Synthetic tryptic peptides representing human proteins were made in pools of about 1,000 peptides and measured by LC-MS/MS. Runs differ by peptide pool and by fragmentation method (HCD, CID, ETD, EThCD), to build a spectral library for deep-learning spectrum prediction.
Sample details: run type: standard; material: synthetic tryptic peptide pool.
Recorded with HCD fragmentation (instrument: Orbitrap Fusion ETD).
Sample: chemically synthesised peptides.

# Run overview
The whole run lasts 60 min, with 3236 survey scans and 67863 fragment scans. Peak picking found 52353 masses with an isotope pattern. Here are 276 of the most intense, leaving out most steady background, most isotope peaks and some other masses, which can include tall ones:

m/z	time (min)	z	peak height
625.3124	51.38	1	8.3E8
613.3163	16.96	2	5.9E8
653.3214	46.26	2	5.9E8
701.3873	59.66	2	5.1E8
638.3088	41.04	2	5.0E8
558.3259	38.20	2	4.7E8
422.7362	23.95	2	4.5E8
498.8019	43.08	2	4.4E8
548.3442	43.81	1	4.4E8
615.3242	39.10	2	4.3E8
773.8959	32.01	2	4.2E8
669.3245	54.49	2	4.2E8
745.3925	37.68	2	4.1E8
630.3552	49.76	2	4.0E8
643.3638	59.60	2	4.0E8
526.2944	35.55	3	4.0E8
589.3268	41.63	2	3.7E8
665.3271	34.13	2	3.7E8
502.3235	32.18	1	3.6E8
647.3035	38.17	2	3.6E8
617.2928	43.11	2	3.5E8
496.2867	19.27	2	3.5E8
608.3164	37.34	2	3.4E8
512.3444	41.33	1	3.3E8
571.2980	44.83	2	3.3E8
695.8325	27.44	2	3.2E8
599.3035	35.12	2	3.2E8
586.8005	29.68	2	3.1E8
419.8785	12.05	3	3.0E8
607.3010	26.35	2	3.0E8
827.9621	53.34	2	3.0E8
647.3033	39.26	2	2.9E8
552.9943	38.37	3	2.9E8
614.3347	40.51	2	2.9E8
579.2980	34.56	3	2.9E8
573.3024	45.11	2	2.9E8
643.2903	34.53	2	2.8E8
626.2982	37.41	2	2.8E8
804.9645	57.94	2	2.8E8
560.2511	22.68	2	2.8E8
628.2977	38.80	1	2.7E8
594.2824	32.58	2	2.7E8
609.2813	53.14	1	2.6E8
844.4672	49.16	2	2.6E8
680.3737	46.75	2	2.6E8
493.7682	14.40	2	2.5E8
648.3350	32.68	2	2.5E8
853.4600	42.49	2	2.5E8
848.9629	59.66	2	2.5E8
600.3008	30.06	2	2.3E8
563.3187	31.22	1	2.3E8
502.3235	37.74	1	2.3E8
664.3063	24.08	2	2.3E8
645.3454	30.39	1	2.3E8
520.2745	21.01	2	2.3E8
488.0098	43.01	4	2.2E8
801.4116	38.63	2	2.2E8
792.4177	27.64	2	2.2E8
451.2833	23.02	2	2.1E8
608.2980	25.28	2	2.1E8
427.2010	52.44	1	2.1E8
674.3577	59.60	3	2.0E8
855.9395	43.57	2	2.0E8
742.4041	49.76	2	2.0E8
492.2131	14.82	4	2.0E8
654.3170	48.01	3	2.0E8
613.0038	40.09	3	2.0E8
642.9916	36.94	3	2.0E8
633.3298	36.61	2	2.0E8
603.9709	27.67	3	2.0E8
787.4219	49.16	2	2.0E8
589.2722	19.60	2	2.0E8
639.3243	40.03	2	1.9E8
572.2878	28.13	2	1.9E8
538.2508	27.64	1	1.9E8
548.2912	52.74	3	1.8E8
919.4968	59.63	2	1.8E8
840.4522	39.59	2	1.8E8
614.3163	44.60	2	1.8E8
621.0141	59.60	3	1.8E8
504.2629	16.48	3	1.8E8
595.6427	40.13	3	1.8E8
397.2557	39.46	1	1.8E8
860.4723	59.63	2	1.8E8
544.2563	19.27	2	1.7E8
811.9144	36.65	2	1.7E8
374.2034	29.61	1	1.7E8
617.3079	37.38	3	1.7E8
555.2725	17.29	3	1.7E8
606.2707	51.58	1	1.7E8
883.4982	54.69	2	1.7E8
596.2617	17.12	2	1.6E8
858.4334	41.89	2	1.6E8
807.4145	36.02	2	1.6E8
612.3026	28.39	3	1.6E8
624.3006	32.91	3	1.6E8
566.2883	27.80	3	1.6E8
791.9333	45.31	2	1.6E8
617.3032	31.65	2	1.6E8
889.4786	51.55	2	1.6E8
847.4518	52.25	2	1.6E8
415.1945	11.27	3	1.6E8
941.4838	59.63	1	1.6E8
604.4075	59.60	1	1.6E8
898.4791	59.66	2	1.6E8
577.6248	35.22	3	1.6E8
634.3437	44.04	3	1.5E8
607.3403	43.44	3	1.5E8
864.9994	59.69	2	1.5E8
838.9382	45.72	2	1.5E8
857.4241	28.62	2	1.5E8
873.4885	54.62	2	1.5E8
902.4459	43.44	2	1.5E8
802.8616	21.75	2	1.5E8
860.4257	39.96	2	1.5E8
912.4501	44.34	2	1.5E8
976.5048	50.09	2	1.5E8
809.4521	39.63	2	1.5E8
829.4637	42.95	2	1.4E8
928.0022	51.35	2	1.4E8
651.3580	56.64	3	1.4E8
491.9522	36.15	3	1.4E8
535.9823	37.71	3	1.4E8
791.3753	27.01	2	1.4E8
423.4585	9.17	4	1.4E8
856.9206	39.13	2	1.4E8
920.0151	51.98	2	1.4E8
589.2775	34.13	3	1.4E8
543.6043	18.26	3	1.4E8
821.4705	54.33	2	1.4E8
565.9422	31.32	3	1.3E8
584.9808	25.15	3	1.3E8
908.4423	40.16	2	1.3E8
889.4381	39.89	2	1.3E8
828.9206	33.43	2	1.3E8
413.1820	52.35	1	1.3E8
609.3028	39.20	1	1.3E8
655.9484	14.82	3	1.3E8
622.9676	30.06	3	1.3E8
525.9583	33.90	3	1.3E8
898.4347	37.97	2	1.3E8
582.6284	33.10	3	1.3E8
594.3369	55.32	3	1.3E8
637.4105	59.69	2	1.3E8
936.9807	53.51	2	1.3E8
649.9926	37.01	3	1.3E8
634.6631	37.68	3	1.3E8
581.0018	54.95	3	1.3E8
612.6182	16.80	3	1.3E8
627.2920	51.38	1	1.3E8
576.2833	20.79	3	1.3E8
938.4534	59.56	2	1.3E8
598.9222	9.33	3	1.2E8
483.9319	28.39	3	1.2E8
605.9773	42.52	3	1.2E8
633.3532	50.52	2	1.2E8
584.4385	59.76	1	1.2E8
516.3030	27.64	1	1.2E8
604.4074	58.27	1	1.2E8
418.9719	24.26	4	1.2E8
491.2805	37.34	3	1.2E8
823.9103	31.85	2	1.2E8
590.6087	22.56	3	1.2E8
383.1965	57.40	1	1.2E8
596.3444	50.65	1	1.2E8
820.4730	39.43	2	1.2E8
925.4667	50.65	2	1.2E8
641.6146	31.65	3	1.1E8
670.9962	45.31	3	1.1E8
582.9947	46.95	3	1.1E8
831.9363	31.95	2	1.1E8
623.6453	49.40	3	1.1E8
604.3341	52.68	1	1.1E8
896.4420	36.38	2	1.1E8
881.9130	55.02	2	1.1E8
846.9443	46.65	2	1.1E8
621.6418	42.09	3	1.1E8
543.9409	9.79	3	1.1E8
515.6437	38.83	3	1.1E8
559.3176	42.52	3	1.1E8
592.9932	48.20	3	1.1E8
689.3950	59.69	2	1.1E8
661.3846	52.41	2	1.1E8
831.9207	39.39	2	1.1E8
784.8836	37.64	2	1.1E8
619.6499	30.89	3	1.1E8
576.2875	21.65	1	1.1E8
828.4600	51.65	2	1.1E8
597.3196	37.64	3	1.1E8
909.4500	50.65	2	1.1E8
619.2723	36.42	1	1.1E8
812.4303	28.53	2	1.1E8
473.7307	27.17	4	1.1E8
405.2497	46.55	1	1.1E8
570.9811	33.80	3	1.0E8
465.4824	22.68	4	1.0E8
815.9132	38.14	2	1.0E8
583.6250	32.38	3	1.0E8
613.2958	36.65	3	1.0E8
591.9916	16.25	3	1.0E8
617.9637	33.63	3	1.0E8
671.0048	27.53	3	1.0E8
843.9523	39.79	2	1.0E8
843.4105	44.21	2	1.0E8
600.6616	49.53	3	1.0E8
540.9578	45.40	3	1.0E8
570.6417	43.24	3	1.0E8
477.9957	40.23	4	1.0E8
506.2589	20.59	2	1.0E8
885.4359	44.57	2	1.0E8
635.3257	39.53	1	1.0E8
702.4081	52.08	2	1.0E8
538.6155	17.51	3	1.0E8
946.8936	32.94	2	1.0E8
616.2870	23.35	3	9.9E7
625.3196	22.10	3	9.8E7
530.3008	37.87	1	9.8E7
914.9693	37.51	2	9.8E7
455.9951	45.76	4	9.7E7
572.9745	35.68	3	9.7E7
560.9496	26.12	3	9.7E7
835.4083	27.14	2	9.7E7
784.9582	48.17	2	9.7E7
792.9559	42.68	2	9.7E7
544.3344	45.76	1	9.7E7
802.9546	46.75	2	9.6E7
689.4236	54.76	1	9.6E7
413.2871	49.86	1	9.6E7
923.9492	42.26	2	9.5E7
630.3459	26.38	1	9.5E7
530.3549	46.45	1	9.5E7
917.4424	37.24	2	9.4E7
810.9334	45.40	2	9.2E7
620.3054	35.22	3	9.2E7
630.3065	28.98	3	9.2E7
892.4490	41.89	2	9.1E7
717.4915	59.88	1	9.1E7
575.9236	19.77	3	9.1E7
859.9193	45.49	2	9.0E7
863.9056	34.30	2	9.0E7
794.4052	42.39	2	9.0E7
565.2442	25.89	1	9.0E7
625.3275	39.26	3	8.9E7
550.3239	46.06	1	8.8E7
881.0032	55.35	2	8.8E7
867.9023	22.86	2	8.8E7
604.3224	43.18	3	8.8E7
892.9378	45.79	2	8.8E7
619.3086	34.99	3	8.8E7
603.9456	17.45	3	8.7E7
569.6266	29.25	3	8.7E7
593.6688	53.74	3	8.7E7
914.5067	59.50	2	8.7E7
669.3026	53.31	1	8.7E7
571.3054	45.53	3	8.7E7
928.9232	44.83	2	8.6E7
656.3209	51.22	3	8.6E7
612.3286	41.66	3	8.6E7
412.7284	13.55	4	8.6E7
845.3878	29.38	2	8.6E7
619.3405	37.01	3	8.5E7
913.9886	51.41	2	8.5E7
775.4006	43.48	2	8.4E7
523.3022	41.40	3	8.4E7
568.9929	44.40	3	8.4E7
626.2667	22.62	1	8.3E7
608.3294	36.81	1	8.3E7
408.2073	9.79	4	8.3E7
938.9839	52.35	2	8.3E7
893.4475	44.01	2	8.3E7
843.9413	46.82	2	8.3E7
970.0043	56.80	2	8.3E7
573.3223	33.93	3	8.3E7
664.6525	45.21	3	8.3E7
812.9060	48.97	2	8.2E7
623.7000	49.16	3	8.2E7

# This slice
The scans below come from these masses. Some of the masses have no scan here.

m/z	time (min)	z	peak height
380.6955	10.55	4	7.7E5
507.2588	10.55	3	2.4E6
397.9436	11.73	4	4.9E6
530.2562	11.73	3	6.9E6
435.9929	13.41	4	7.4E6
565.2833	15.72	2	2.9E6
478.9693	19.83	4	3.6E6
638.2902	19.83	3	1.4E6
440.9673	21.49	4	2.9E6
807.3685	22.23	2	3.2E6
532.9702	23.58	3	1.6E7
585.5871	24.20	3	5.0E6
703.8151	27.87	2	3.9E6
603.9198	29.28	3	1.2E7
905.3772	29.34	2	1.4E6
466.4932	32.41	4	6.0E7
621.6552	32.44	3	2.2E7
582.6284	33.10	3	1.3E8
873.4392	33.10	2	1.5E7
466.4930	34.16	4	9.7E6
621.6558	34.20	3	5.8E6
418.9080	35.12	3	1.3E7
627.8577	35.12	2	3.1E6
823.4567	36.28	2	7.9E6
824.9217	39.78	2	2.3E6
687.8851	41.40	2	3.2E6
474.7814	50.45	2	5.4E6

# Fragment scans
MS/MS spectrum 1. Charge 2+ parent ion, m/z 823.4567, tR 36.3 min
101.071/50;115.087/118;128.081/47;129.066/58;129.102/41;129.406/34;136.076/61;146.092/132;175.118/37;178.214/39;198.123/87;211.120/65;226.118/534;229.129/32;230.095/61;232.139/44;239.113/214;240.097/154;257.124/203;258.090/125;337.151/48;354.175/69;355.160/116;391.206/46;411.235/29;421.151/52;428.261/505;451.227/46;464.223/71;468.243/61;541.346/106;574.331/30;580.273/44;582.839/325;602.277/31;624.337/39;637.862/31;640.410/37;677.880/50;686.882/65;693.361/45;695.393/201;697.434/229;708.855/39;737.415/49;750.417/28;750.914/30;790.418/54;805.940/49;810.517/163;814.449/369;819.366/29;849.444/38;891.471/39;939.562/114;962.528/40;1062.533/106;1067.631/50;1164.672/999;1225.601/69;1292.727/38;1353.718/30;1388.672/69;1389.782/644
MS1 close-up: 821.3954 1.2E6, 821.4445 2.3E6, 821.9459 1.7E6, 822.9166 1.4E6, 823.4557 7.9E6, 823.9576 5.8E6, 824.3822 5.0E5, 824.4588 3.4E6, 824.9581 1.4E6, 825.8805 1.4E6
Matched peaks: a2 (101.071), b2 (129.066), y2 (232.139), b5 (411.235), y13-H2O++ (637.862), y14-NH3++ (686.882), y14++ (695.393), y15-H2O++ (750.417), y15-NH3++ (750.914), prec-H2O++ (814.449), b9 (849.444), y13 (1292.727), y14 (1389.782)
Proposed peptides:
1) AGKPGPRGQRGPTGPRG - 0.80

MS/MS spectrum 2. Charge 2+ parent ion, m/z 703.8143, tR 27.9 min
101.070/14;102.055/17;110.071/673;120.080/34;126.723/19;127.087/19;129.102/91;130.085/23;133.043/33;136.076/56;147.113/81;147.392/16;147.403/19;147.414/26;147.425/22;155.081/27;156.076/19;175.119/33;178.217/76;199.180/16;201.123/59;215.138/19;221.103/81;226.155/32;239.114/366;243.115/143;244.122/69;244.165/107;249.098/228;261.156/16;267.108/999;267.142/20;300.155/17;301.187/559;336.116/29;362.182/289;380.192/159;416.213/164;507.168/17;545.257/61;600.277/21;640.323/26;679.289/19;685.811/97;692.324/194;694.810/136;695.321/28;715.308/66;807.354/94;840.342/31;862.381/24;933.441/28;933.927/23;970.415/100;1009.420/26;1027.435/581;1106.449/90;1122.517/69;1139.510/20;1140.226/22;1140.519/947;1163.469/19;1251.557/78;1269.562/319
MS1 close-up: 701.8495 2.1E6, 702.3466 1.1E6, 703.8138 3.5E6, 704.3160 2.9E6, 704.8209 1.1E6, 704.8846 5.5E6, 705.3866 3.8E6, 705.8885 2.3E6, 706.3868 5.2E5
Matched peaks: no ion series assigned
Proposed peptides: no confident match

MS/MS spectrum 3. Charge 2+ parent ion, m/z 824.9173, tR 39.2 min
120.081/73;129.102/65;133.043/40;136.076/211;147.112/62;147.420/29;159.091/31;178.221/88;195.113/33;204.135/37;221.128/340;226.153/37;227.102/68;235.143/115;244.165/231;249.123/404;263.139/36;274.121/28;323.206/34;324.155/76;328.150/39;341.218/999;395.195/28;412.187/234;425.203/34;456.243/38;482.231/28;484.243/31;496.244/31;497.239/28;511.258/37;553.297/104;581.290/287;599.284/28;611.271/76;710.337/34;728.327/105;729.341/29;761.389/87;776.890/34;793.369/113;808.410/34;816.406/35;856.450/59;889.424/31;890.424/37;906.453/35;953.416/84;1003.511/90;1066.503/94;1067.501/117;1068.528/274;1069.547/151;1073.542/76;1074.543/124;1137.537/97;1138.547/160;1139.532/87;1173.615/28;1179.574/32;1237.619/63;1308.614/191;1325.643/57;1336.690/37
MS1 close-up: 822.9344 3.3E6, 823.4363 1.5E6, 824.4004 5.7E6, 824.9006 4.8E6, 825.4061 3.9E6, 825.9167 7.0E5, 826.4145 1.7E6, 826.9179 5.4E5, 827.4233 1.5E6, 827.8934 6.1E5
Matched peaks: y1-H2O (129.102), immonium C(cam) (133.043), y1 (147.112), b2 (195.113), y2-H2O (226.153), int PE (227.102), y2 (244.165), int LC[+57.0215] (274.121), y3-H2O (323.206), b3 (324.155), int PET (328.150), y3 (341.218), b4 (425.203), b5 (482.231), int PETGV (484.243), a6 (553.297), b6 (581.290), int PDLC[+57.0215]L (599.284), int PDLC[+57.0215]LE (728.327), int PDLC[+57.0215]LE iso1 (729.341), b8 (793.369), prec-NH3++ (816.406), y7 (856.450), b9 (906.453), y9 (1068.528), y9 iso1 (1069.547), b11 (1179.574), b12 (1308.614)
Proposed peptides:
1) PPETGVPDLC[+57.0215]LEPPK - 0.99

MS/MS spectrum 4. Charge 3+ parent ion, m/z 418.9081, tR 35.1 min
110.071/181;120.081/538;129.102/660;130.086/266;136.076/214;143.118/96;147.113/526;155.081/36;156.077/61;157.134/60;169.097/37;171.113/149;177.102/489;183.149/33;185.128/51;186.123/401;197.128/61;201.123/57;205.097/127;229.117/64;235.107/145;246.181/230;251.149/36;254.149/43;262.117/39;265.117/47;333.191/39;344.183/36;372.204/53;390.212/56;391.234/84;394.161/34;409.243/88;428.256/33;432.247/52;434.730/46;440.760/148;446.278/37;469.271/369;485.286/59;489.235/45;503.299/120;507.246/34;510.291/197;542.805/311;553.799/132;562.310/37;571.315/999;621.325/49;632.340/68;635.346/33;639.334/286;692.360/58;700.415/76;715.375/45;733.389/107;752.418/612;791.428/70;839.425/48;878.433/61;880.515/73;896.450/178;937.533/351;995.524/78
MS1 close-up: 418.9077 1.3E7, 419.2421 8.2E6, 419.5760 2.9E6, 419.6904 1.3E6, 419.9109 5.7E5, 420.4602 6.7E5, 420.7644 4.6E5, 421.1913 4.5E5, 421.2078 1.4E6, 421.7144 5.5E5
Matched peaks: immonium F (120.081), y1-H2O (129.102), y1-NH3 (130.086), immonium Y (136.076), a2 (143.118), y1 (147.113), b2 (171.113), int GF-CO (177.102), int GK (186.123), int GF (205.097), y2 (246.181), int GFG (262.117), int TY (265.117), int FGK (333.191), int LET (344.183), int GFGK (390.212), y3-H2O (391.234), int ETY (394.161), y3 (409.243), int GKLE (428.256), y7-NH3++ (432.247), y7++ (440.760), int FGKL (446.278), y8++ (469.271), b5-H2O (485.286), b5 (503.299), int LETY (507.246), y4 (510.291), y9++ (542.805), y10-H2O++ (562.310), y10++ (571.315), y5-H2O (621.325), y5 (639.334), y6 (752.418), y7 (880.515), y8 (937.533)
Proposed peptides:
1) IGFGKLETYVK - 0.99

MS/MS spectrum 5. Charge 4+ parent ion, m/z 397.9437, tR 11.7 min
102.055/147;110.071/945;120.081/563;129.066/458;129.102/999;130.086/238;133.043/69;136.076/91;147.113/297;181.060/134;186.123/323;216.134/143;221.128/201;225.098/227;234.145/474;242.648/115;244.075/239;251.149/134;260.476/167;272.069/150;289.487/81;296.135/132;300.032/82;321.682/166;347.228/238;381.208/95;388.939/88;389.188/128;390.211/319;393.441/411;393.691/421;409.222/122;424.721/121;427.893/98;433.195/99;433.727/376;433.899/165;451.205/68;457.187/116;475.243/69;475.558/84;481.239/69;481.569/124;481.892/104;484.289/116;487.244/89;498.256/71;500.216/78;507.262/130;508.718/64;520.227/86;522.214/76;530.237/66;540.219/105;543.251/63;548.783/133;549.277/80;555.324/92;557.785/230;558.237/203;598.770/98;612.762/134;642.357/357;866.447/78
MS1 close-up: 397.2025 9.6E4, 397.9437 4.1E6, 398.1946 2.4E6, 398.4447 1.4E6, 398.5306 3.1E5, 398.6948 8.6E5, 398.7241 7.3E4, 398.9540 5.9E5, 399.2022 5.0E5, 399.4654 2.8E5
Matched peaks: a1 (102.055), immonium H (110.071), immonium F (120.081), y1-H2O (129.102), y1-NH3 (130.086), immonium C(cam) (133.043), y1 (147.113), int GK (186.123), y2-H2O (216.134), int SH (225.098), y2 (234.145), y4++ (242.648), int HL (251.149), y7+++ (260.476), b2-H2O (272.069), y8+++ (289.487), int HSA (296.135), y6++ (321.682), y3 (347.228), y7-H2O++ (381.208), y7++ (390.211), prec-H2O++++ (393.441), prec-NH3++++ (393.691), int SAHL (409.222), y8-H2O++ (424.721), int HSAH (433.195), y8++ (433.727), y12+++ (433.899), b4-H2O (457.187), y4 (484.289), y13+++ (487.244), y9-H2O++ (498.256), y9++ (507.262), b9-H2O++ (508.718), y10-H2O++ (548.783), y10-NH3++ (549.277), y5 (555.324), y10++ (557.785), b5-H2O (558.237), b11-H2O++ (612.762), y6 (642.357), y8 (866.447)
Proposed peptides:
1) EC[+57.0215]GKTFSHSAHLSK - 0.99

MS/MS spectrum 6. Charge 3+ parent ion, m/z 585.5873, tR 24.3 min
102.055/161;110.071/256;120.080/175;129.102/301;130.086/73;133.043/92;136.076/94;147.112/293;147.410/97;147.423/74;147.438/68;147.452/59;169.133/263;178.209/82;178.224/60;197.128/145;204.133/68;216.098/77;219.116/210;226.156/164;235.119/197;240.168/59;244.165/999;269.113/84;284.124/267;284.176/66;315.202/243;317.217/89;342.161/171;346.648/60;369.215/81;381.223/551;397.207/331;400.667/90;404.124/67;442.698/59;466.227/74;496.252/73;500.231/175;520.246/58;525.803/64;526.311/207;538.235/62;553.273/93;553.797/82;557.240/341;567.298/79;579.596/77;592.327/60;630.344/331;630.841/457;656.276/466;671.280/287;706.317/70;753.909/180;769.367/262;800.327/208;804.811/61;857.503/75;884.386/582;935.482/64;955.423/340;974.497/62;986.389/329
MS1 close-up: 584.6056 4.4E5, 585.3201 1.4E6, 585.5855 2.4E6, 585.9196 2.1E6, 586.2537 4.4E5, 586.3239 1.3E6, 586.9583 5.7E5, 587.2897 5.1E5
Matched peaks: immonium E (102.055), immonium H (110.071), y1-H2O (129.102), y1-NH3 (130.086), immonium C(cam) (133.043), y1 (147.112), int PH (235.119), b3 (284.124), y2 (284.176), a4 (369.215), y3 (381.223), b4 (397.207), int C[+57.0215]NE (404.124), y7++ (442.698), y4 (496.252), b5 (557.240), prec-H2O+++ (579.596), y5 (656.276), b6 (671.280), y6 (769.367), b7 (800.327), b14++ (804.811), y7 (884.386), y8 (955.423), b9 (986.389)
Proposed peptides:
1) PGEIC[+57.0215]NEADLC[+57.0215]DPHK - 0.99

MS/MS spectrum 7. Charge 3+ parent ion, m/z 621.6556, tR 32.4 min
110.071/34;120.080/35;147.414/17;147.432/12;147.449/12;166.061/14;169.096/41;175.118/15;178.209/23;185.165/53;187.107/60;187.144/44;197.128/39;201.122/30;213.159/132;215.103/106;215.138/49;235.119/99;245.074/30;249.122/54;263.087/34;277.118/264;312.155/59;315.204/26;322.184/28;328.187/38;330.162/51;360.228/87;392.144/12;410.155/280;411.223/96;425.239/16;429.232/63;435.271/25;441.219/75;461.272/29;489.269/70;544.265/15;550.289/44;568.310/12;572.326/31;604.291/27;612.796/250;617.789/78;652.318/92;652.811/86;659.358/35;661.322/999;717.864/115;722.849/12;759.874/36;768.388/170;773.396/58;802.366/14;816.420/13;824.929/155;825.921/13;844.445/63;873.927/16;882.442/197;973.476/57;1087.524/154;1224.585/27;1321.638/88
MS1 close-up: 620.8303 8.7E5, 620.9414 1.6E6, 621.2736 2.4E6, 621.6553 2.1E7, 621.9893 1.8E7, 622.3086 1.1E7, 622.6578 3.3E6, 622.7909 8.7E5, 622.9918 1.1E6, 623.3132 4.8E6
Matched peaks: immonium H (110.071), immonium F (120.080), y1 (175.118), a2 (187.107), int IT-CO (187.144), int IT-H2O (197.128), b2 (215.103), int IT (215.138), int PH (235.119), int DIT-H2O (312.155), y2 (322.184), b3 (328.187), int DIT (330.162), b4-H2O (411.223), b4 (429.232), y3 (435.271), y9++ (544.265), y14+++ (550.289), y4 (572.326), y10++ (612.796), y11-H2O++ (652.318), y11-NH3++ (652.811), y5 (659.358), y11++ (661.322), y12++ (717.864), y13-NH3++ (759.874), y13++ (768.388), y6 (773.396), y14-NH3++ (816.420), y14++ (824.929), y7 (844.445), y15-NH3++ (873.927), y15++ (882.442), y8 (973.476), y9 (1087.524), y10 (1224.585), y11 (1321.638)
Proposed peptides:
1) VDITLPHNEANSHIFR - 0.99

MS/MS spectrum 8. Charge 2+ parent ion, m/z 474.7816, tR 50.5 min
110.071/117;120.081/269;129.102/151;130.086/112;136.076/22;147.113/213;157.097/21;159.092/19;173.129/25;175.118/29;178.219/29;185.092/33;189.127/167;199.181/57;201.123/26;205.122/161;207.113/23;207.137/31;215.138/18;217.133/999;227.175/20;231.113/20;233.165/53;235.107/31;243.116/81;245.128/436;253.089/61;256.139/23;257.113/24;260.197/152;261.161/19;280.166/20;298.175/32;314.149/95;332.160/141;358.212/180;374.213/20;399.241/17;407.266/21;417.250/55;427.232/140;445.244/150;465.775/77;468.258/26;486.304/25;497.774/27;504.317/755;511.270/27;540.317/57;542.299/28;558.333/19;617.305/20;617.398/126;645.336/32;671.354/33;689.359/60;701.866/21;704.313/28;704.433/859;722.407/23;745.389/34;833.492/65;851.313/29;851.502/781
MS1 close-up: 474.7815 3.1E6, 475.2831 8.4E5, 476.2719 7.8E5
Matched peaks: immonium F (120.081), y1-H2O (129.102), y1-NH3 (130.086), y1 (147.113), int SL-CO (173.129), int SL (201.123), int FS-CO (207.113), a2 (217.133), int FL-CO (233.165), int FS (235.107), b2 (245.128), y2 (260.197), int FL (261.161), int SLP-H2O (280.166), int SLP (298.175), b3-H2O (314.149), b3 (332.160), int LPF (358.212), y3 (407.266), y7-H2O++ (417.250), b4-H2O (427.232), b4 (445.244), prec-H2O++ (465.775), y4-H2O (486.304), y4 (504.317), b5 (542.299), y5 (617.398), b6-H2O (671.354), b6 (689.359), y6 (704.433), y7-H2O (833.492), y7 (851.502)
Proposed peptides:
1) PFSLPFLK - 0.99

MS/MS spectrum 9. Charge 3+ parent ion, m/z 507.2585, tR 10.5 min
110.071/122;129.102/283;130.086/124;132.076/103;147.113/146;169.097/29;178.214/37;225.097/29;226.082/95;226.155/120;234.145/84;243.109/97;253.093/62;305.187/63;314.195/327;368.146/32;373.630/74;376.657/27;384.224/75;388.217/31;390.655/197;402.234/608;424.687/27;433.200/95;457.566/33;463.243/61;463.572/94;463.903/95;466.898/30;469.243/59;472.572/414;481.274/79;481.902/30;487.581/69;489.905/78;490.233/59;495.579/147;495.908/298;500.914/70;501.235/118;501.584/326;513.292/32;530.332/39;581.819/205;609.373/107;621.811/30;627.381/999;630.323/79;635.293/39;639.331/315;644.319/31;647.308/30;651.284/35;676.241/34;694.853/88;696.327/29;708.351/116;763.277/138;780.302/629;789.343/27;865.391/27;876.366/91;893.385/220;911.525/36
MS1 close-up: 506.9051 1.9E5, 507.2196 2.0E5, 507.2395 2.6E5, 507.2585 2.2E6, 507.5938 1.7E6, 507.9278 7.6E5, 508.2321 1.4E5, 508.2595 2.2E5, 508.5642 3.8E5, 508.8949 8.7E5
Matched peaks: immonium H (110.071), y1-H2O (129.102), y1-NH3 (130.086), y1 (147.113), int PA (169.097), b2-H2O (225.097), b2-NH3 (226.082), int PK (226.155), y2 (234.145), b2 (243.109), int DH (253.093), y6++ (314.195), y4-H2O (384.224), y11+++ (388.217), b7++ (390.655), y4 (402.234), y13+++ (469.243), int PKPAS (481.274), prec-NH3+++ (501.584), y10++ (513.292), y5 (530.332), y11++ (581.819), y6-H2O (609.373), y6 (627.381), y12-H2O++ (630.323), y12++ (639.331), y13-NH3++ (694.853), b7-NH3 (763.277), b7 (780.302), a8 (865.391), b8-NH3 (876.366), b8 (893.385), y9 (911.525)
Proposed peptides:
1) NQDHNGNIPKPASK - 0.99

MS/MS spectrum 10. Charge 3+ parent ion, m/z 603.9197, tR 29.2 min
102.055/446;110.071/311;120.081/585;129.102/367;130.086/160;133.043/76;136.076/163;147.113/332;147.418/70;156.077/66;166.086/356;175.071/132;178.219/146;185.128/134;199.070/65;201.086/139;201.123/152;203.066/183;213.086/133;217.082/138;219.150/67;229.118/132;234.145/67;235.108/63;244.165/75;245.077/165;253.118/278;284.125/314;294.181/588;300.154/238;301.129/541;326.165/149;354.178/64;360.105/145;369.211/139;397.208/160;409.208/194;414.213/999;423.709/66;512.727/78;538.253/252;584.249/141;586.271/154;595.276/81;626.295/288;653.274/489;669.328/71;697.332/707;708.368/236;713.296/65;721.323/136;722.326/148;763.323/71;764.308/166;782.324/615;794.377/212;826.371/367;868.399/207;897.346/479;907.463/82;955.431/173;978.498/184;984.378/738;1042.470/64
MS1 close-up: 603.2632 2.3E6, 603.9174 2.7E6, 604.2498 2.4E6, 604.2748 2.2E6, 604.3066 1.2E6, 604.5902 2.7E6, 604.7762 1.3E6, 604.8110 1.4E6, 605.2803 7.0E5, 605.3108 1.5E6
Matched peaks: immonium E (102.055), immonium H (110.071), immonium F (120.081), y1-H2O (129.102), y1-NH3 (130.086), immonium Y (136.076), y1 (147.113), int SD-CO (175.071), int ES-H2O (199.070), int AE (201.086), int SD (203.066), int PD (213.086), int ES (217.082), int DE (245.077), int PDA (284.125), y2 (294.181), b2 (301.129), int LPD (326.165), int DED (360.105), int LPDA (397.208), y3 (409.208), b3 (414.213), y4 (538.253), b5 (626.295), y5 (653.274), a6 (669.328), b6 (697.332), y6-H2O (764.308), y6 (782.324), b7 (826.371), y7 (897.346), y8 (984.378)
Proposed peptides:
1) YHLPDAESDEDEDFK - 0.99

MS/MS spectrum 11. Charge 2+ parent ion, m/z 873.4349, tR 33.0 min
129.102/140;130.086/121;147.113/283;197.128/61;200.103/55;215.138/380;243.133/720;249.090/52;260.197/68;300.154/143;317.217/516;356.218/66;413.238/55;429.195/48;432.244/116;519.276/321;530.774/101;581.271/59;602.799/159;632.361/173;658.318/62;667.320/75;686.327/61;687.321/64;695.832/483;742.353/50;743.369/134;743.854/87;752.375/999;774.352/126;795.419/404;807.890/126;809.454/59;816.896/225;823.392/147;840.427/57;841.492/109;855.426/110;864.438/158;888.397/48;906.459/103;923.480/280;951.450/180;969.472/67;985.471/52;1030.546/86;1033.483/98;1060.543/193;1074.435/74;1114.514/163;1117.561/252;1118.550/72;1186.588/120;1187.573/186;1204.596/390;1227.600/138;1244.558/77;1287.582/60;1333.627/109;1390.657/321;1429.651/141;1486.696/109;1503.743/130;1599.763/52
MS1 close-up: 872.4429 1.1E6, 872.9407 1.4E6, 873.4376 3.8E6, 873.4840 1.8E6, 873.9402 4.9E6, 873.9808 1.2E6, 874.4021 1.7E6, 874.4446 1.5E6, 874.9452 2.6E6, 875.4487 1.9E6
Matched peaks: y1-H2O (129.102), y1-NH3 (130.086), y1 (147.113), a2 (215.138), b2 (243.133), y2 (260.197), int ELG (300.154), y3 (317.217), b3 (356.218), b4 (413.238), int ELGE (429.195), y4 (432.244), y5 (519.276), y9++ (530.774), y11++ (602.799), y6 (632.361), y12-H2O++ (658.318), y12++ (667.320), b7 (686.327), y13-NH3++ (687.321), y13++ (695.832), y14-H2O++ (743.369), y14++ (752.375), y7 (795.419), y15-H2O++ (807.890), y15++ (816.896), b8 (823.392), prec-H2O++ (864.438), y8-NH3 (906.459), y8 (923.480), b9 (951.450), y9 (1060.543), b10 (1114.514), y10 (1117.561), y10 iso1 (1118.550), y11-H2O (1186.588), y11-NH3 (1187.573), y11 (1204.596), b11 (1227.600), y12 (1333.627), y13 (1390.657), b13 (1429.651), y14 (1503.743), b15 (1599.763)
Proposed peptides:
1) LELGESGHQYLSDGLK - 0.90

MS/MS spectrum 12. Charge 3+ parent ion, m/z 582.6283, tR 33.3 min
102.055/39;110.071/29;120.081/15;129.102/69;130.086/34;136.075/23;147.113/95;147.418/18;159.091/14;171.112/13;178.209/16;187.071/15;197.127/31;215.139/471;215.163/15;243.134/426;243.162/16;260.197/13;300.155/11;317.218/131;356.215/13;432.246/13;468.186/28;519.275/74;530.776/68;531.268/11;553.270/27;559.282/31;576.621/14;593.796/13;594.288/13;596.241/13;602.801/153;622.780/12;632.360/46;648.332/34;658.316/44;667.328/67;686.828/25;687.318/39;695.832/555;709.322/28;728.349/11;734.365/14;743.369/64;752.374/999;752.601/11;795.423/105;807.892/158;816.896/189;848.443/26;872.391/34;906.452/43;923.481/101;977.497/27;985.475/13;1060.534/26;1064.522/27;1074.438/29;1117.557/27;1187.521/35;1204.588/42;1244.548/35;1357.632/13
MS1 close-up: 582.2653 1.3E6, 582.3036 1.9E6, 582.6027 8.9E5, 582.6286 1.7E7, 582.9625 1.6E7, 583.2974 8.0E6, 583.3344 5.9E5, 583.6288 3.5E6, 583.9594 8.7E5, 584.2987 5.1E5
Same neutral mass as scan 11, at another charge and at about the same time. Recurring here: scan 11's y9++, y10, y11, y11++, y12++, y13++, y14++ and y15++.
Matched peaks: immonium E (102.055), immonium H (110.071), y1-H2O (129.102), y1-NH3 (130.086), immonium Y (136.075), y1 (147.113), int LG (171.112), int GE (187.071), a2 (215.139), b2 (243.134), y2 (260.197), int ELG (300.155), y3 (317.218), b3 (356.215), y4 (432.246), y5 (519.275), y9++ (530.776), y9++ iso1 (531.268), y10++ (559.282), prec-H2O+++ (576.621), y11-H2O++ (593.796), y11-NH3++ (594.288), y11++ (602.801), y6 (632.360), y12-H2O++ (658.316), y12++ (667.328), y13-H2O++ (686.828), y13-NH3++ (687.318), y13++ (695.832), y14-H2O++ (743.369), y14++ (752.374), y7 (795.423), y15-H2O++ (807.892), y15++ (816.896), y8-NH3 (906.452), y8 (923.481), y9 (1060.534), y10 (1117.557), y11 (1204.588)
Proposed peptides:
1) LELGESGHQYLSDGLK - 0.99

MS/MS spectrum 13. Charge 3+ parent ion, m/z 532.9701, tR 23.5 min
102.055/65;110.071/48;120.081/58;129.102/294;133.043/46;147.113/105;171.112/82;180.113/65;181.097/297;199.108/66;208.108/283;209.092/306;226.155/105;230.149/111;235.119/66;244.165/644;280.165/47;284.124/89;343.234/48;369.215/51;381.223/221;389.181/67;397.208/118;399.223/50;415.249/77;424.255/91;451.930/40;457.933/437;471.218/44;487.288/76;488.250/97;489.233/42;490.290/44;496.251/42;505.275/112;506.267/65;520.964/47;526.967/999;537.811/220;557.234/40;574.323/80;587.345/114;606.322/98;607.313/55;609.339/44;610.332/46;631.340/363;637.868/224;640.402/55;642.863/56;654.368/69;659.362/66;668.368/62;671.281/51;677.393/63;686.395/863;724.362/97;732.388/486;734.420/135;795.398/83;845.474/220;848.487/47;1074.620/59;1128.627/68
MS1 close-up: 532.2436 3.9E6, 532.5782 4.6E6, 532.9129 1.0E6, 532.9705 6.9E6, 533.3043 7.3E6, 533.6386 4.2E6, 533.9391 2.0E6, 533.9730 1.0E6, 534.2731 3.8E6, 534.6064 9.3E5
Matched peaks: y1-H2O (129.102), y1 (147.113), int PT-CO (171.112), int PT-H2O (181.097), int PT (199.108), b2-H2O (208.108), b2-NH3 (209.092), y2-H2O (226.155), int TK (230.149), y2 (244.165), y3 (343.234), int PTVT (399.223), b8-H2O++ (424.255), y14+++ (457.933), y10++ (487.288), y15+++ (490.290), b5-H2O (505.275), prec-H2O+++ (526.967), y11++ (537.811), y6 (574.323), y12++ (587.345), b6-H2O (606.322), b6-NH3 (607.313), y7 (631.340), y13++ (637.868), int PTVTKI (640.402), b14-H2O++ (668.368), y14++ (686.395), y8 (732.388), b7-H2O (734.420), y9 (845.474), b8-NH3 (848.487), y11 (1074.620)
Proposed peptides:
1) QPPTVTKITGGSSVPK - 0.99

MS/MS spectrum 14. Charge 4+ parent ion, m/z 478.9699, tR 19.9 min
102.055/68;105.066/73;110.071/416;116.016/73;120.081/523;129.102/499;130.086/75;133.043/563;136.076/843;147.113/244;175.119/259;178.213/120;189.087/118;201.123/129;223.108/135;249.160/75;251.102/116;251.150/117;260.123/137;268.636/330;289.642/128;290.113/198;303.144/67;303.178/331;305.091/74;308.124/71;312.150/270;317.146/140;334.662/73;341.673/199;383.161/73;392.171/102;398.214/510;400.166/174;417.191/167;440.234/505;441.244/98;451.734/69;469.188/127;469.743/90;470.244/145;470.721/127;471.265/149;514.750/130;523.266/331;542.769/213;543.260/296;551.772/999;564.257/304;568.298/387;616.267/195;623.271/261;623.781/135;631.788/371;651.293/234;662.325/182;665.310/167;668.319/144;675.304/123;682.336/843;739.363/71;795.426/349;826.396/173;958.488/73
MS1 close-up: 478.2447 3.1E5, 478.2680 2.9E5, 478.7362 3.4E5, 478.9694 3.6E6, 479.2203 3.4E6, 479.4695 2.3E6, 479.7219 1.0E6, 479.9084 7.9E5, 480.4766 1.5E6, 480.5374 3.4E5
Matched peaks: immonium H (110.071), immonium F (120.081), a1 (133.043), immonium Y (136.076), y1 (175.119), int SY-CO (223.108), int SY (251.102), int GSY-H2O (290.113), y2 (303.178), int SC[+57.0215]G (305.091), int GSY (308.124), b6-H2O++ (317.146), y5++ (341.673), y6++ (398.214), b4-NH3 (400.166), b4 (417.191), y3 (440.234), y3 iso1 (441.244), b9-H2O++ (469.188), y8-NH3++ (514.750), y8++ (523.266), y9-H2O++ (542.769), y9-NH3++ (543.260), y9++ (551.772), b5 (564.257), y4 (568.298), b11++ (616.267), y10-NH3++ (623.271), y10-NH3++ iso1 (623.781), y10++ (631.788), b6 (651.293), y5-NH3 (665.310), y11++ (675.304), y5 (682.336), y6 (795.426), y7 (958.488)
Proposed peptides:
1) C[+57.0215]GKAFSC[+57.0215]GSYLNQHQR - 0.99

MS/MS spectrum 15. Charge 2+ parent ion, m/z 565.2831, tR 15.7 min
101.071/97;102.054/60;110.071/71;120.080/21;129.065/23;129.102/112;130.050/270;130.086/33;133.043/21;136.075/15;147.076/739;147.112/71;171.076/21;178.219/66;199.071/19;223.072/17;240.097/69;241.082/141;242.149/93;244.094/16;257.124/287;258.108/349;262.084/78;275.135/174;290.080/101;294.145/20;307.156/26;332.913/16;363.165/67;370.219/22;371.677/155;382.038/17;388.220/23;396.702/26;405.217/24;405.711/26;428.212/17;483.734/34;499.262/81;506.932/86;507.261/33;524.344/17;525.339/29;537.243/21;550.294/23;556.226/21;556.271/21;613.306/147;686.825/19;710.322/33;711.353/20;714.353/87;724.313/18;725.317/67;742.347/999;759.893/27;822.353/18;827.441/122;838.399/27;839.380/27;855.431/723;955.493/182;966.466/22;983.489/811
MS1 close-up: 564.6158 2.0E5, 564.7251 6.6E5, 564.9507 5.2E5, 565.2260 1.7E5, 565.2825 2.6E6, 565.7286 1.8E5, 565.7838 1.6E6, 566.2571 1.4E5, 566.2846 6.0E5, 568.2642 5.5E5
Matched peaks: immonium Q (101.071), immonium E (102.054), y1-H2O (129.065), y1-NH3 (130.050), y1 (147.076), int LQ (242.149), int NE (244.094), y2-H2O (257.124), y2-NH3 (258.108), y2 (275.135), b5++ (307.156), b6-NH3++ (363.165), b3 (370.219), b6++ (371.677), y3 (388.220), b8-NH3++ (483.734), b4 (499.262), b5 (613.306), a6 (714.353), b6-NH3 (725.317), b6 (742.347), a7 (827.441), b7-NH3 (838.399), b7 (855.431), a8 (955.493), b8-NH3 (966.466), b8 (983.489)
Proposed peptides:
1) RVNENELQQ - 0.99

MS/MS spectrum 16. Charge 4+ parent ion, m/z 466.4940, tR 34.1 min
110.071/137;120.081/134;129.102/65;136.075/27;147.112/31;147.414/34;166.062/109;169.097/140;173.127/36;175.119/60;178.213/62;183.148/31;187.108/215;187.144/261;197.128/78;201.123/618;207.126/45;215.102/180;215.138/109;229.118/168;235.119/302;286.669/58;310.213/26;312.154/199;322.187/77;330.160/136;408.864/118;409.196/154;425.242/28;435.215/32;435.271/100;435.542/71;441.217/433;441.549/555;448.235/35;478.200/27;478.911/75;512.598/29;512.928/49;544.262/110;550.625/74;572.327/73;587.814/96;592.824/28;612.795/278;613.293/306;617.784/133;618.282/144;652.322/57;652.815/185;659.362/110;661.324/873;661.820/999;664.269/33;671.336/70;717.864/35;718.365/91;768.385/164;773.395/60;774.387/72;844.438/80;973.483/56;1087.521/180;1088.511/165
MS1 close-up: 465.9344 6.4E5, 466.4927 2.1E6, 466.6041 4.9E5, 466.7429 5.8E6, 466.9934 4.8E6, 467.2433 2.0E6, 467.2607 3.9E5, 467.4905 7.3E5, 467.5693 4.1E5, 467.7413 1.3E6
Same neutral mass as scan 7, in a different charge state, but 2 min later. Recurring here: scan 7's y7, y8, y9, y9++, y10++, y11++, y12++ and y13++.
Matched peaks: immonium H (110.071), immonium F (120.081), y1 (175.119), a2 (187.108), int IT-CO (187.144), int IT-H2O (197.128), int DI-CO (201.123), int PH-CO (207.126), b2 (215.102), int IT (215.138), int DI (229.118), int PH (235.119), y4++ (286.669), int DIT-H2O (312.154), y2 (322.187), int DIT (330.160), y10+++ (408.864), y10+++ iso1 (409.196), y3 (435.271), y11+++ (441.217), y11+++ iso1 (441.549), int PHNE (478.200), y12+++ (478.911), y13+++ (512.598), y13+++ iso1 (512.928), y9++ (544.262), y4 (572.327), y10++ (612.795), y10++ iso1 (613.293), y11-H2O++ (652.322), y11-NH3++ (652.815), y5 (659.362), y11++ (661.324), y11++ iso1 (661.820), y12++ (717.864), y13++ (768.385), y6 (773.395), y7 (844.438), y8 (973.483), y9 (1087.521), y9 iso1 (1088.511)
Proposed peptides:
1) VDITLPHNEANSHIFR - 0.99

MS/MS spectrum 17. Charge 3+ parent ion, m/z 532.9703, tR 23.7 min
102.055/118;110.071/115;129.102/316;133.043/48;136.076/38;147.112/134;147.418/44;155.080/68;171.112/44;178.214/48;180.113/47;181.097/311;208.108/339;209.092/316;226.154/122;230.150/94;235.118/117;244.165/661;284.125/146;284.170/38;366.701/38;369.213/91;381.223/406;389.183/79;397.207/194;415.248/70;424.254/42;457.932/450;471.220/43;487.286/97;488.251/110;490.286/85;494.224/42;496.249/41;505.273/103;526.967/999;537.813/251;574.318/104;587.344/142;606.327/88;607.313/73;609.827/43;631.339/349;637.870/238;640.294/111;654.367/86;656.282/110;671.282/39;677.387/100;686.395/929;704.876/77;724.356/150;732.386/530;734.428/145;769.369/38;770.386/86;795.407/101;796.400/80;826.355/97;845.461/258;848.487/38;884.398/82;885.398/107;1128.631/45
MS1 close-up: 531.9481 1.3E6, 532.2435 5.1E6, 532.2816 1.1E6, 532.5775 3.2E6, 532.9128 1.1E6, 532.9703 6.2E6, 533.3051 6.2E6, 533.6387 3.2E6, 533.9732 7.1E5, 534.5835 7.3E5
Same precursor as scan 13 and at about the same time. The peaks in common include scan 13's y8, y10++, y11++, y12++, y13++, y14++, y14+++ and y15+++.
Matched peaks: y1-H2O (129.102), y1 (147.112), b2-H2O (208.108), b2-NH3 (209.092), y2-H2O (226.154), int TK (230.150), y2 (244.165), y8++ (366.701), b8-H2O++ (424.254), y14+++ (457.932), y10++ (487.286), y15+++ (490.286), b5-H2O (505.273), prec-H2O+++ (526.967), y11++ (537.813), y6 (574.318), y12++ (587.344), b6-H2O (606.327), b6-NH3 (607.313), y7 (631.339), y13++ (637.870), y14++ (686.395), y8 (732.386), b8-NH3 (848.487)
Proposed peptides:
1) QPPTVTKITGGSSVPK - 0.99

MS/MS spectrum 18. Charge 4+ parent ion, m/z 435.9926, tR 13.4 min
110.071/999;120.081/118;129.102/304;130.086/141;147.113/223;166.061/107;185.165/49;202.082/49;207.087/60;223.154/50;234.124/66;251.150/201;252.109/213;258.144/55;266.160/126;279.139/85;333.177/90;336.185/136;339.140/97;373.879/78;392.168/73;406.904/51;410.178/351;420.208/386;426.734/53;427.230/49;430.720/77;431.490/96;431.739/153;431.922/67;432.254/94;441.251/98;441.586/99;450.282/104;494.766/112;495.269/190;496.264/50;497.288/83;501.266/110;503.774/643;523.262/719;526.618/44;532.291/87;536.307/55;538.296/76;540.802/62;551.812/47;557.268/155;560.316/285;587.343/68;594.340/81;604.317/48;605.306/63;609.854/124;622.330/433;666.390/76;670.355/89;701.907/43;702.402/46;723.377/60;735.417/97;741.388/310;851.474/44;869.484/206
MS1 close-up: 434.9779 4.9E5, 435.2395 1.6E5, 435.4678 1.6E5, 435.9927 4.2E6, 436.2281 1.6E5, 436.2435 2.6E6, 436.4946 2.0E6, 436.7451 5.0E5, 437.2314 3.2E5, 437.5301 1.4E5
Matched peaks: immonium H (110.071), y1-H2O (129.102), y1-NH3 (130.086), y1 (147.113), int NS (202.082), int IH-CO (223.154), int IH (251.150), b2 (252.109), y2-H2O (258.144), int HK (266.160), y5++ (279.139), y3 (333.177), y9+++ (336.185), b3 (339.140), y10+++ (373.879), b4-H2O (392.168), y11+++ (406.904), b4 (410.178), y4 (420.208), y8-NH3++ (426.734), y8-NH3++ iso1 (427.230), prec-H2O++++ (431.490), prec-NH3++++ (431.739), b12+++ (441.251), b12+++ iso1 (441.586), int IHKA (450.282), y9-H2O++ (494.766), a5 (495.269), a5 iso1 (496.264), y14+++ (497.288), y9++ (503.774), b5 (523.262), b15+++ (532.291), b10++ (536.307), y5 (557.268), y10++ (560.316), a6 (594.340), b6-H2O (604.317), b6-NH3 (605.306), y11++ (609.854), b6 (622.330), y12++ (666.390), y6 (670.355), y13++ (701.907), y13++ iso1 (702.402), y7-H2O (723.377), b7 (735.417), y7 (741.388), y8-H2O (851.474), y8 (869.484)
Proposed peptides:
1) HNSALVIHKAIHSGEK - 0.99

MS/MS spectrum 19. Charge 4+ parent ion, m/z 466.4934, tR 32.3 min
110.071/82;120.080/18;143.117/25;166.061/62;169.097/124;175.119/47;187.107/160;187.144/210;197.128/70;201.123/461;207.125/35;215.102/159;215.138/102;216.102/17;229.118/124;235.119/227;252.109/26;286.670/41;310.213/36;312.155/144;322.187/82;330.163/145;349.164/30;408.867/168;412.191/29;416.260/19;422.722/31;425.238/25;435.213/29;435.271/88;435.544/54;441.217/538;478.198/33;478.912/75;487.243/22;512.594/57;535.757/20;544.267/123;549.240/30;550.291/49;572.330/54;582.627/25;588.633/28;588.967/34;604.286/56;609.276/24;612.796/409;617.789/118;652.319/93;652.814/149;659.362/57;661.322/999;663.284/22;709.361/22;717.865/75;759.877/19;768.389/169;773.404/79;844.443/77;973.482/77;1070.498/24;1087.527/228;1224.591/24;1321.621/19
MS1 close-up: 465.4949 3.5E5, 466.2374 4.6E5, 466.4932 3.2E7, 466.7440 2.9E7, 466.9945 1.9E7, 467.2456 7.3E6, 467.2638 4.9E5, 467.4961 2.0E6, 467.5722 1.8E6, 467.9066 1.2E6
Same neutral mass as scan 7, in a different charge state and at about the same time. The peaks in common include that scan's y9, y9++, y10, y10++, y11++, y12++, y13++ and y14+++.
Matched peaks: immonium H (110.071), immonium F (120.080), y1 (175.119), a2 (187.107), int IT-CO (187.144), int IT-H2O (197.128), int DI-CO (201.123), int PH-CO (207.125), b2 (215.102), int IT (215.138), b2 iso1 (216.102), int DI (229.118), int PH (235.119), int HN (252.109), y4++ (286.670), int DIT-H2O (312.155), y2 (322.187), int DIT (330.163), int PHN (349.164), y10+++ (408.867), y7++ (422.722), y3 (435.271), y11+++ (441.217), int PHNE (478.198), y12+++ (478.912), y8++ (487.243), y13+++ (512.594), y9-NH3++ (535.757), y9++ (544.267), int PHNEA (549.240), y14+++ (550.291), y4 (572.330), y15+++ (588.633), y15+++ iso1 (588.967), y10-NH3++ (604.286), y10++ (612.796), y11-H2O++ (652.319), y11-NH3++ (652.814), y5 (659.362), y11++ (661.322), int PHNEAN (663.284), y12++ (717.865), y13-NH3++ (759.877), y13++ (768.389), y6 (773.404), y7 (844.443), y8 (973.482), y9-NH3 (1070.498), y9 (1087.527), y10 (1224.591)
Proposed peptides:
1) VDITLPHNEANSHIFR - 0.99

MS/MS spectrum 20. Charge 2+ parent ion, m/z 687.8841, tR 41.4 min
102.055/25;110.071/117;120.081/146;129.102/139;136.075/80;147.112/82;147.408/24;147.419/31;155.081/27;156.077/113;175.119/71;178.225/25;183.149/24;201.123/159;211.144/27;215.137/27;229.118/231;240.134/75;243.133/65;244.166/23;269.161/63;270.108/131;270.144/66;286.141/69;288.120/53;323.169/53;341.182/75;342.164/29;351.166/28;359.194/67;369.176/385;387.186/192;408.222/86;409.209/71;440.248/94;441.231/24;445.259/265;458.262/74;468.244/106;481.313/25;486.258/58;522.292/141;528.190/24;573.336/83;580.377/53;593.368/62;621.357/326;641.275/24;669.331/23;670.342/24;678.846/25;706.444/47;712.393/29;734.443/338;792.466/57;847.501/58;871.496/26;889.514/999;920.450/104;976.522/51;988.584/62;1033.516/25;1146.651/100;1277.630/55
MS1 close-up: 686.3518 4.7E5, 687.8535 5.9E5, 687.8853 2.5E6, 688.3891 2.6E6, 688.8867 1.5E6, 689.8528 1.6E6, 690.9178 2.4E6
Matched peaks: immonium E (102.055), immonium H (110.071), y1 (156.077), a2 (201.123), b2 (229.118), y2 (269.161), int EGT-H2O (270.108), b3 (286.141), int EGT (288.120), a4 (359.194), b4-H2O (369.176), b4 (387.186), int VPPD (409.209), y8++ (445.259), a5 (458.262), b5-H2O (468.244), y4 (481.313), b5 (486.258), int PPDVL (522.292), y5 (580.377), int PPDVLV (621.357), y7 (792.466), y8-H2O (871.496), y8 (889.514), y9 (988.584), y11 (1146.651)
Proposed peptides:
1) VEGTVPPDVLVIH - 0.99

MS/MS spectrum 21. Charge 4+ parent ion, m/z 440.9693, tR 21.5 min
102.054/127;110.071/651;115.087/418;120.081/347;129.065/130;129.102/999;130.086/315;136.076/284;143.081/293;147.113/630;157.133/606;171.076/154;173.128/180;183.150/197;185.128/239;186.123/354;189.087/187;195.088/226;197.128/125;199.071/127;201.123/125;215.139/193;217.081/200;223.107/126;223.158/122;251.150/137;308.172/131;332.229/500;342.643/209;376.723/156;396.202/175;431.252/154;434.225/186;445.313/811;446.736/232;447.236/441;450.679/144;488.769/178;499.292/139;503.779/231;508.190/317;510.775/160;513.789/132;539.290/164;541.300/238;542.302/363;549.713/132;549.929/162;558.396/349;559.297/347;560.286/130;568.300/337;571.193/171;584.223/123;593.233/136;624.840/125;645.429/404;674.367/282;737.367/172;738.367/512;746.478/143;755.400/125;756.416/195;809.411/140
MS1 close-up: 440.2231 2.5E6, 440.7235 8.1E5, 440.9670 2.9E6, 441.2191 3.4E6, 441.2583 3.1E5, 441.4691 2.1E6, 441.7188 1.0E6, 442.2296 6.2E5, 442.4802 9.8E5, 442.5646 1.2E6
Matched peaks: immonium H (110.071), y1-H2O (129.102), y1-NH3 (130.086), y1 (147.113), y4++ (223.158), b3 (308.172), y3 (332.229), b6++ (342.643), y8++ (431.252), y4 (445.313), b8++ (450.679), y9++ (488.769), b9++ (508.190), y10++ (539.290), b10-H2O++ (549.713), y15+++ (549.929), y5 (558.396), b11-H2O++ (593.233), y6 (645.429), y7 (746.478)
Proposed peptides:
1) LGHC[+57.0215]TDTDDTSLLGKK - 0.99

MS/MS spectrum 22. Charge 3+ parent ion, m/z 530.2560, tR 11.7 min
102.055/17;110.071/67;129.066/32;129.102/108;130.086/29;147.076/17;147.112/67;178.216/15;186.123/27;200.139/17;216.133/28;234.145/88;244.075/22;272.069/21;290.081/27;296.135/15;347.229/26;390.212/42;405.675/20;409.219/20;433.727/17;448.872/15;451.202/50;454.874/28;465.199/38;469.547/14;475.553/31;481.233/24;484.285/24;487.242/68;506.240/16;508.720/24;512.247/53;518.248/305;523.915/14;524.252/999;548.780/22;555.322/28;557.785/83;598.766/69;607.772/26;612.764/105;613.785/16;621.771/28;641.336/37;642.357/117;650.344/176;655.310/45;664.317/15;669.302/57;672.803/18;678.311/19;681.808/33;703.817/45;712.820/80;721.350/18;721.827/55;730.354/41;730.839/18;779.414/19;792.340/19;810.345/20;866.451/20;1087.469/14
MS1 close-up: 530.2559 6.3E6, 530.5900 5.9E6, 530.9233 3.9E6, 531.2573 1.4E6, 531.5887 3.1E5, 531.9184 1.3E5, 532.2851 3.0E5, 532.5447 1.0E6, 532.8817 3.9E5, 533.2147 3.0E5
Same neutral mass as scan 5, at another charge and at about the same time. Recurring here: that scan's y4, y5, y6, y7++, y8, y8++, y10++ and y13+++.
Matched peaks: a1 (102.055), immonium H (110.071), y1-H2O (129.102), y1-NH3 (130.086), y1 (147.112), int GK (186.123), y2-H2O (216.133), y2 (234.145), b2-H2O (272.069), b2 (290.081), int HSA (296.135), y3 (347.229), y7++ (390.212), b7++ (405.675), int SAHL (409.219), y8++ (433.727), b8-H2O++ (465.199), y4 (484.285), y13+++ (487.242), b9-H2O++ (508.720), prec-H2O+++ (524.252), y10-H2O++ (548.780), y5 (555.322), y10++ (557.785), b11-H2O++ (612.764), b11++ (621.771), y12-H2O++ (641.336), y6 (642.357), y12++ (650.344), b12-H2O++ (669.302), b12++ (678.311), b13-H2O++ (712.820), y13-H2O++ (721.350), b13++ (721.827), y13++ (730.354), y7 (779.414), b7-H2O (792.340), b7 (810.345), y8 (866.451), b10-H2O (1087.469)
Proposed peptides:
1) EC[+57.0215]GKTFSHSAHLSK - 0.99

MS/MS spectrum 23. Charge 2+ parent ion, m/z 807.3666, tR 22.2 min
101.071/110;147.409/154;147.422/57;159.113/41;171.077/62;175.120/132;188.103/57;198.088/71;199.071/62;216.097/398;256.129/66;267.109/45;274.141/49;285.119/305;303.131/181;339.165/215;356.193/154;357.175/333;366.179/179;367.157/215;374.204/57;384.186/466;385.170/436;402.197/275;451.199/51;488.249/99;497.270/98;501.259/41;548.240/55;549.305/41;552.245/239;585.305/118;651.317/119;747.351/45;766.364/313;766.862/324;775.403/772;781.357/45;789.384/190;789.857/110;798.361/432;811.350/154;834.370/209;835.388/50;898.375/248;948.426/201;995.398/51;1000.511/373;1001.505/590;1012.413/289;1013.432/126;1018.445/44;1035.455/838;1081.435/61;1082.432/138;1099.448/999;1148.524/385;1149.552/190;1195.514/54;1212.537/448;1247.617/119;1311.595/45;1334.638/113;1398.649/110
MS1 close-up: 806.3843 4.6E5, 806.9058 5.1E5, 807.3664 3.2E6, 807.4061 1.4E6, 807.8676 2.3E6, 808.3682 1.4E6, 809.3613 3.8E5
Matched peaks: a1 (101.071), y1 (175.120), a2 (188.103), b2-H2O (198.088), b2-NH3 (199.071), b2 (216.097), int SSV-H2O (256.129), int SSV (274.141), b3-H2O (285.119), b3 (303.131), a4 (374.204), b4-H2O (384.186), b4-NH3 (385.170), b4 (402.197), y3 (451.199), y4-CH4SO (488.249), b5-H2O (497.270), y4 (552.245), y5 (651.317), y6-CH4SO (747.351), prec-H2O++ (798.361), y6 (811.350), y7-CH4SO (834.370), y7-CH4SO iso1 (835.388), y7 (898.375), y8-CH4SO (948.426), y8-NH3 (995.398), y8 (1012.413), y8 iso1 (1013.432), y9-CH4SO (1035.455), y9-H2O (1081.435), y9-NH3 (1082.432), y9 (1099.448), y10-CH4SO (1148.524), y10-NH3 (1195.514), y10 (1212.537), y11-CH4SO (1247.617), y11 (1311.595), y12-CH4SO (1334.638), y12 (1398.649)
Proposed peptides:
1) QSSVISNSC[+57.0215]VTM[+15.9949]ER - 0.99

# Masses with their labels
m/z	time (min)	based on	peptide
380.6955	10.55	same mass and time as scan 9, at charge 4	NQDHNGNIPKPASK
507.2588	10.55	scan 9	NQDHNGNIPKPASK
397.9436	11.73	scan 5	EC[+57.0215]GKTFSHSAHLSK
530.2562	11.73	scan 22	EC[+57.0215]GKTFSHSAHLSK
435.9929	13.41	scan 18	HNSALVIHKAIHSGEK
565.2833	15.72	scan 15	RVNENELQQ
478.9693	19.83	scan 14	C[+57.0215]GKAFSC[+57.0215]GSYLNQHQR
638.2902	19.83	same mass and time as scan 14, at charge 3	C[+57.0215]GKAFSC[+57.0215]GSYLNQHQR
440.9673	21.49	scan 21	LGHC[+57.0215]TDTDDTSLLGKK
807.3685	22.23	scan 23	QSSVISNSC[+57.0215]VTM[+15.9949]ER
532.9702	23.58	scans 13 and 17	QPPTVTKITGGSSVPK
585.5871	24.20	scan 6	PGEIC[+57.0215]NEADLC[+57.0215]DPHK
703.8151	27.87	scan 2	not assigned
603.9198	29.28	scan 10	YHLPDAESDEDEDFK
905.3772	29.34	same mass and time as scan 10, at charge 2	YHLPDAESDEDEDFK
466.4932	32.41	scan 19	VDITLPHNEANSHIFR
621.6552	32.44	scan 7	VDITLPHNEANSHIFR
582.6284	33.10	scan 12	LELGESGHQYLSDGLK
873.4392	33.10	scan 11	LELGESGHQYLSDGLK
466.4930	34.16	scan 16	VDITLPHNEANSHIFR
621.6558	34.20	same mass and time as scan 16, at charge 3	VDITLPHNEANSHIFR
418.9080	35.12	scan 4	IGFGKLETYVK
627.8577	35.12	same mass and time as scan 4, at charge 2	IGFGKLETYVK
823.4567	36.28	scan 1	AGKPGPRGQRGPTGPRG (uncertain)
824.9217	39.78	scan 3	PPETGVPDLC[+57.0215]LEPPK
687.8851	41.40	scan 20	VEGTVPPDVLVIH
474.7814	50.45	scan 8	PFSLPFLK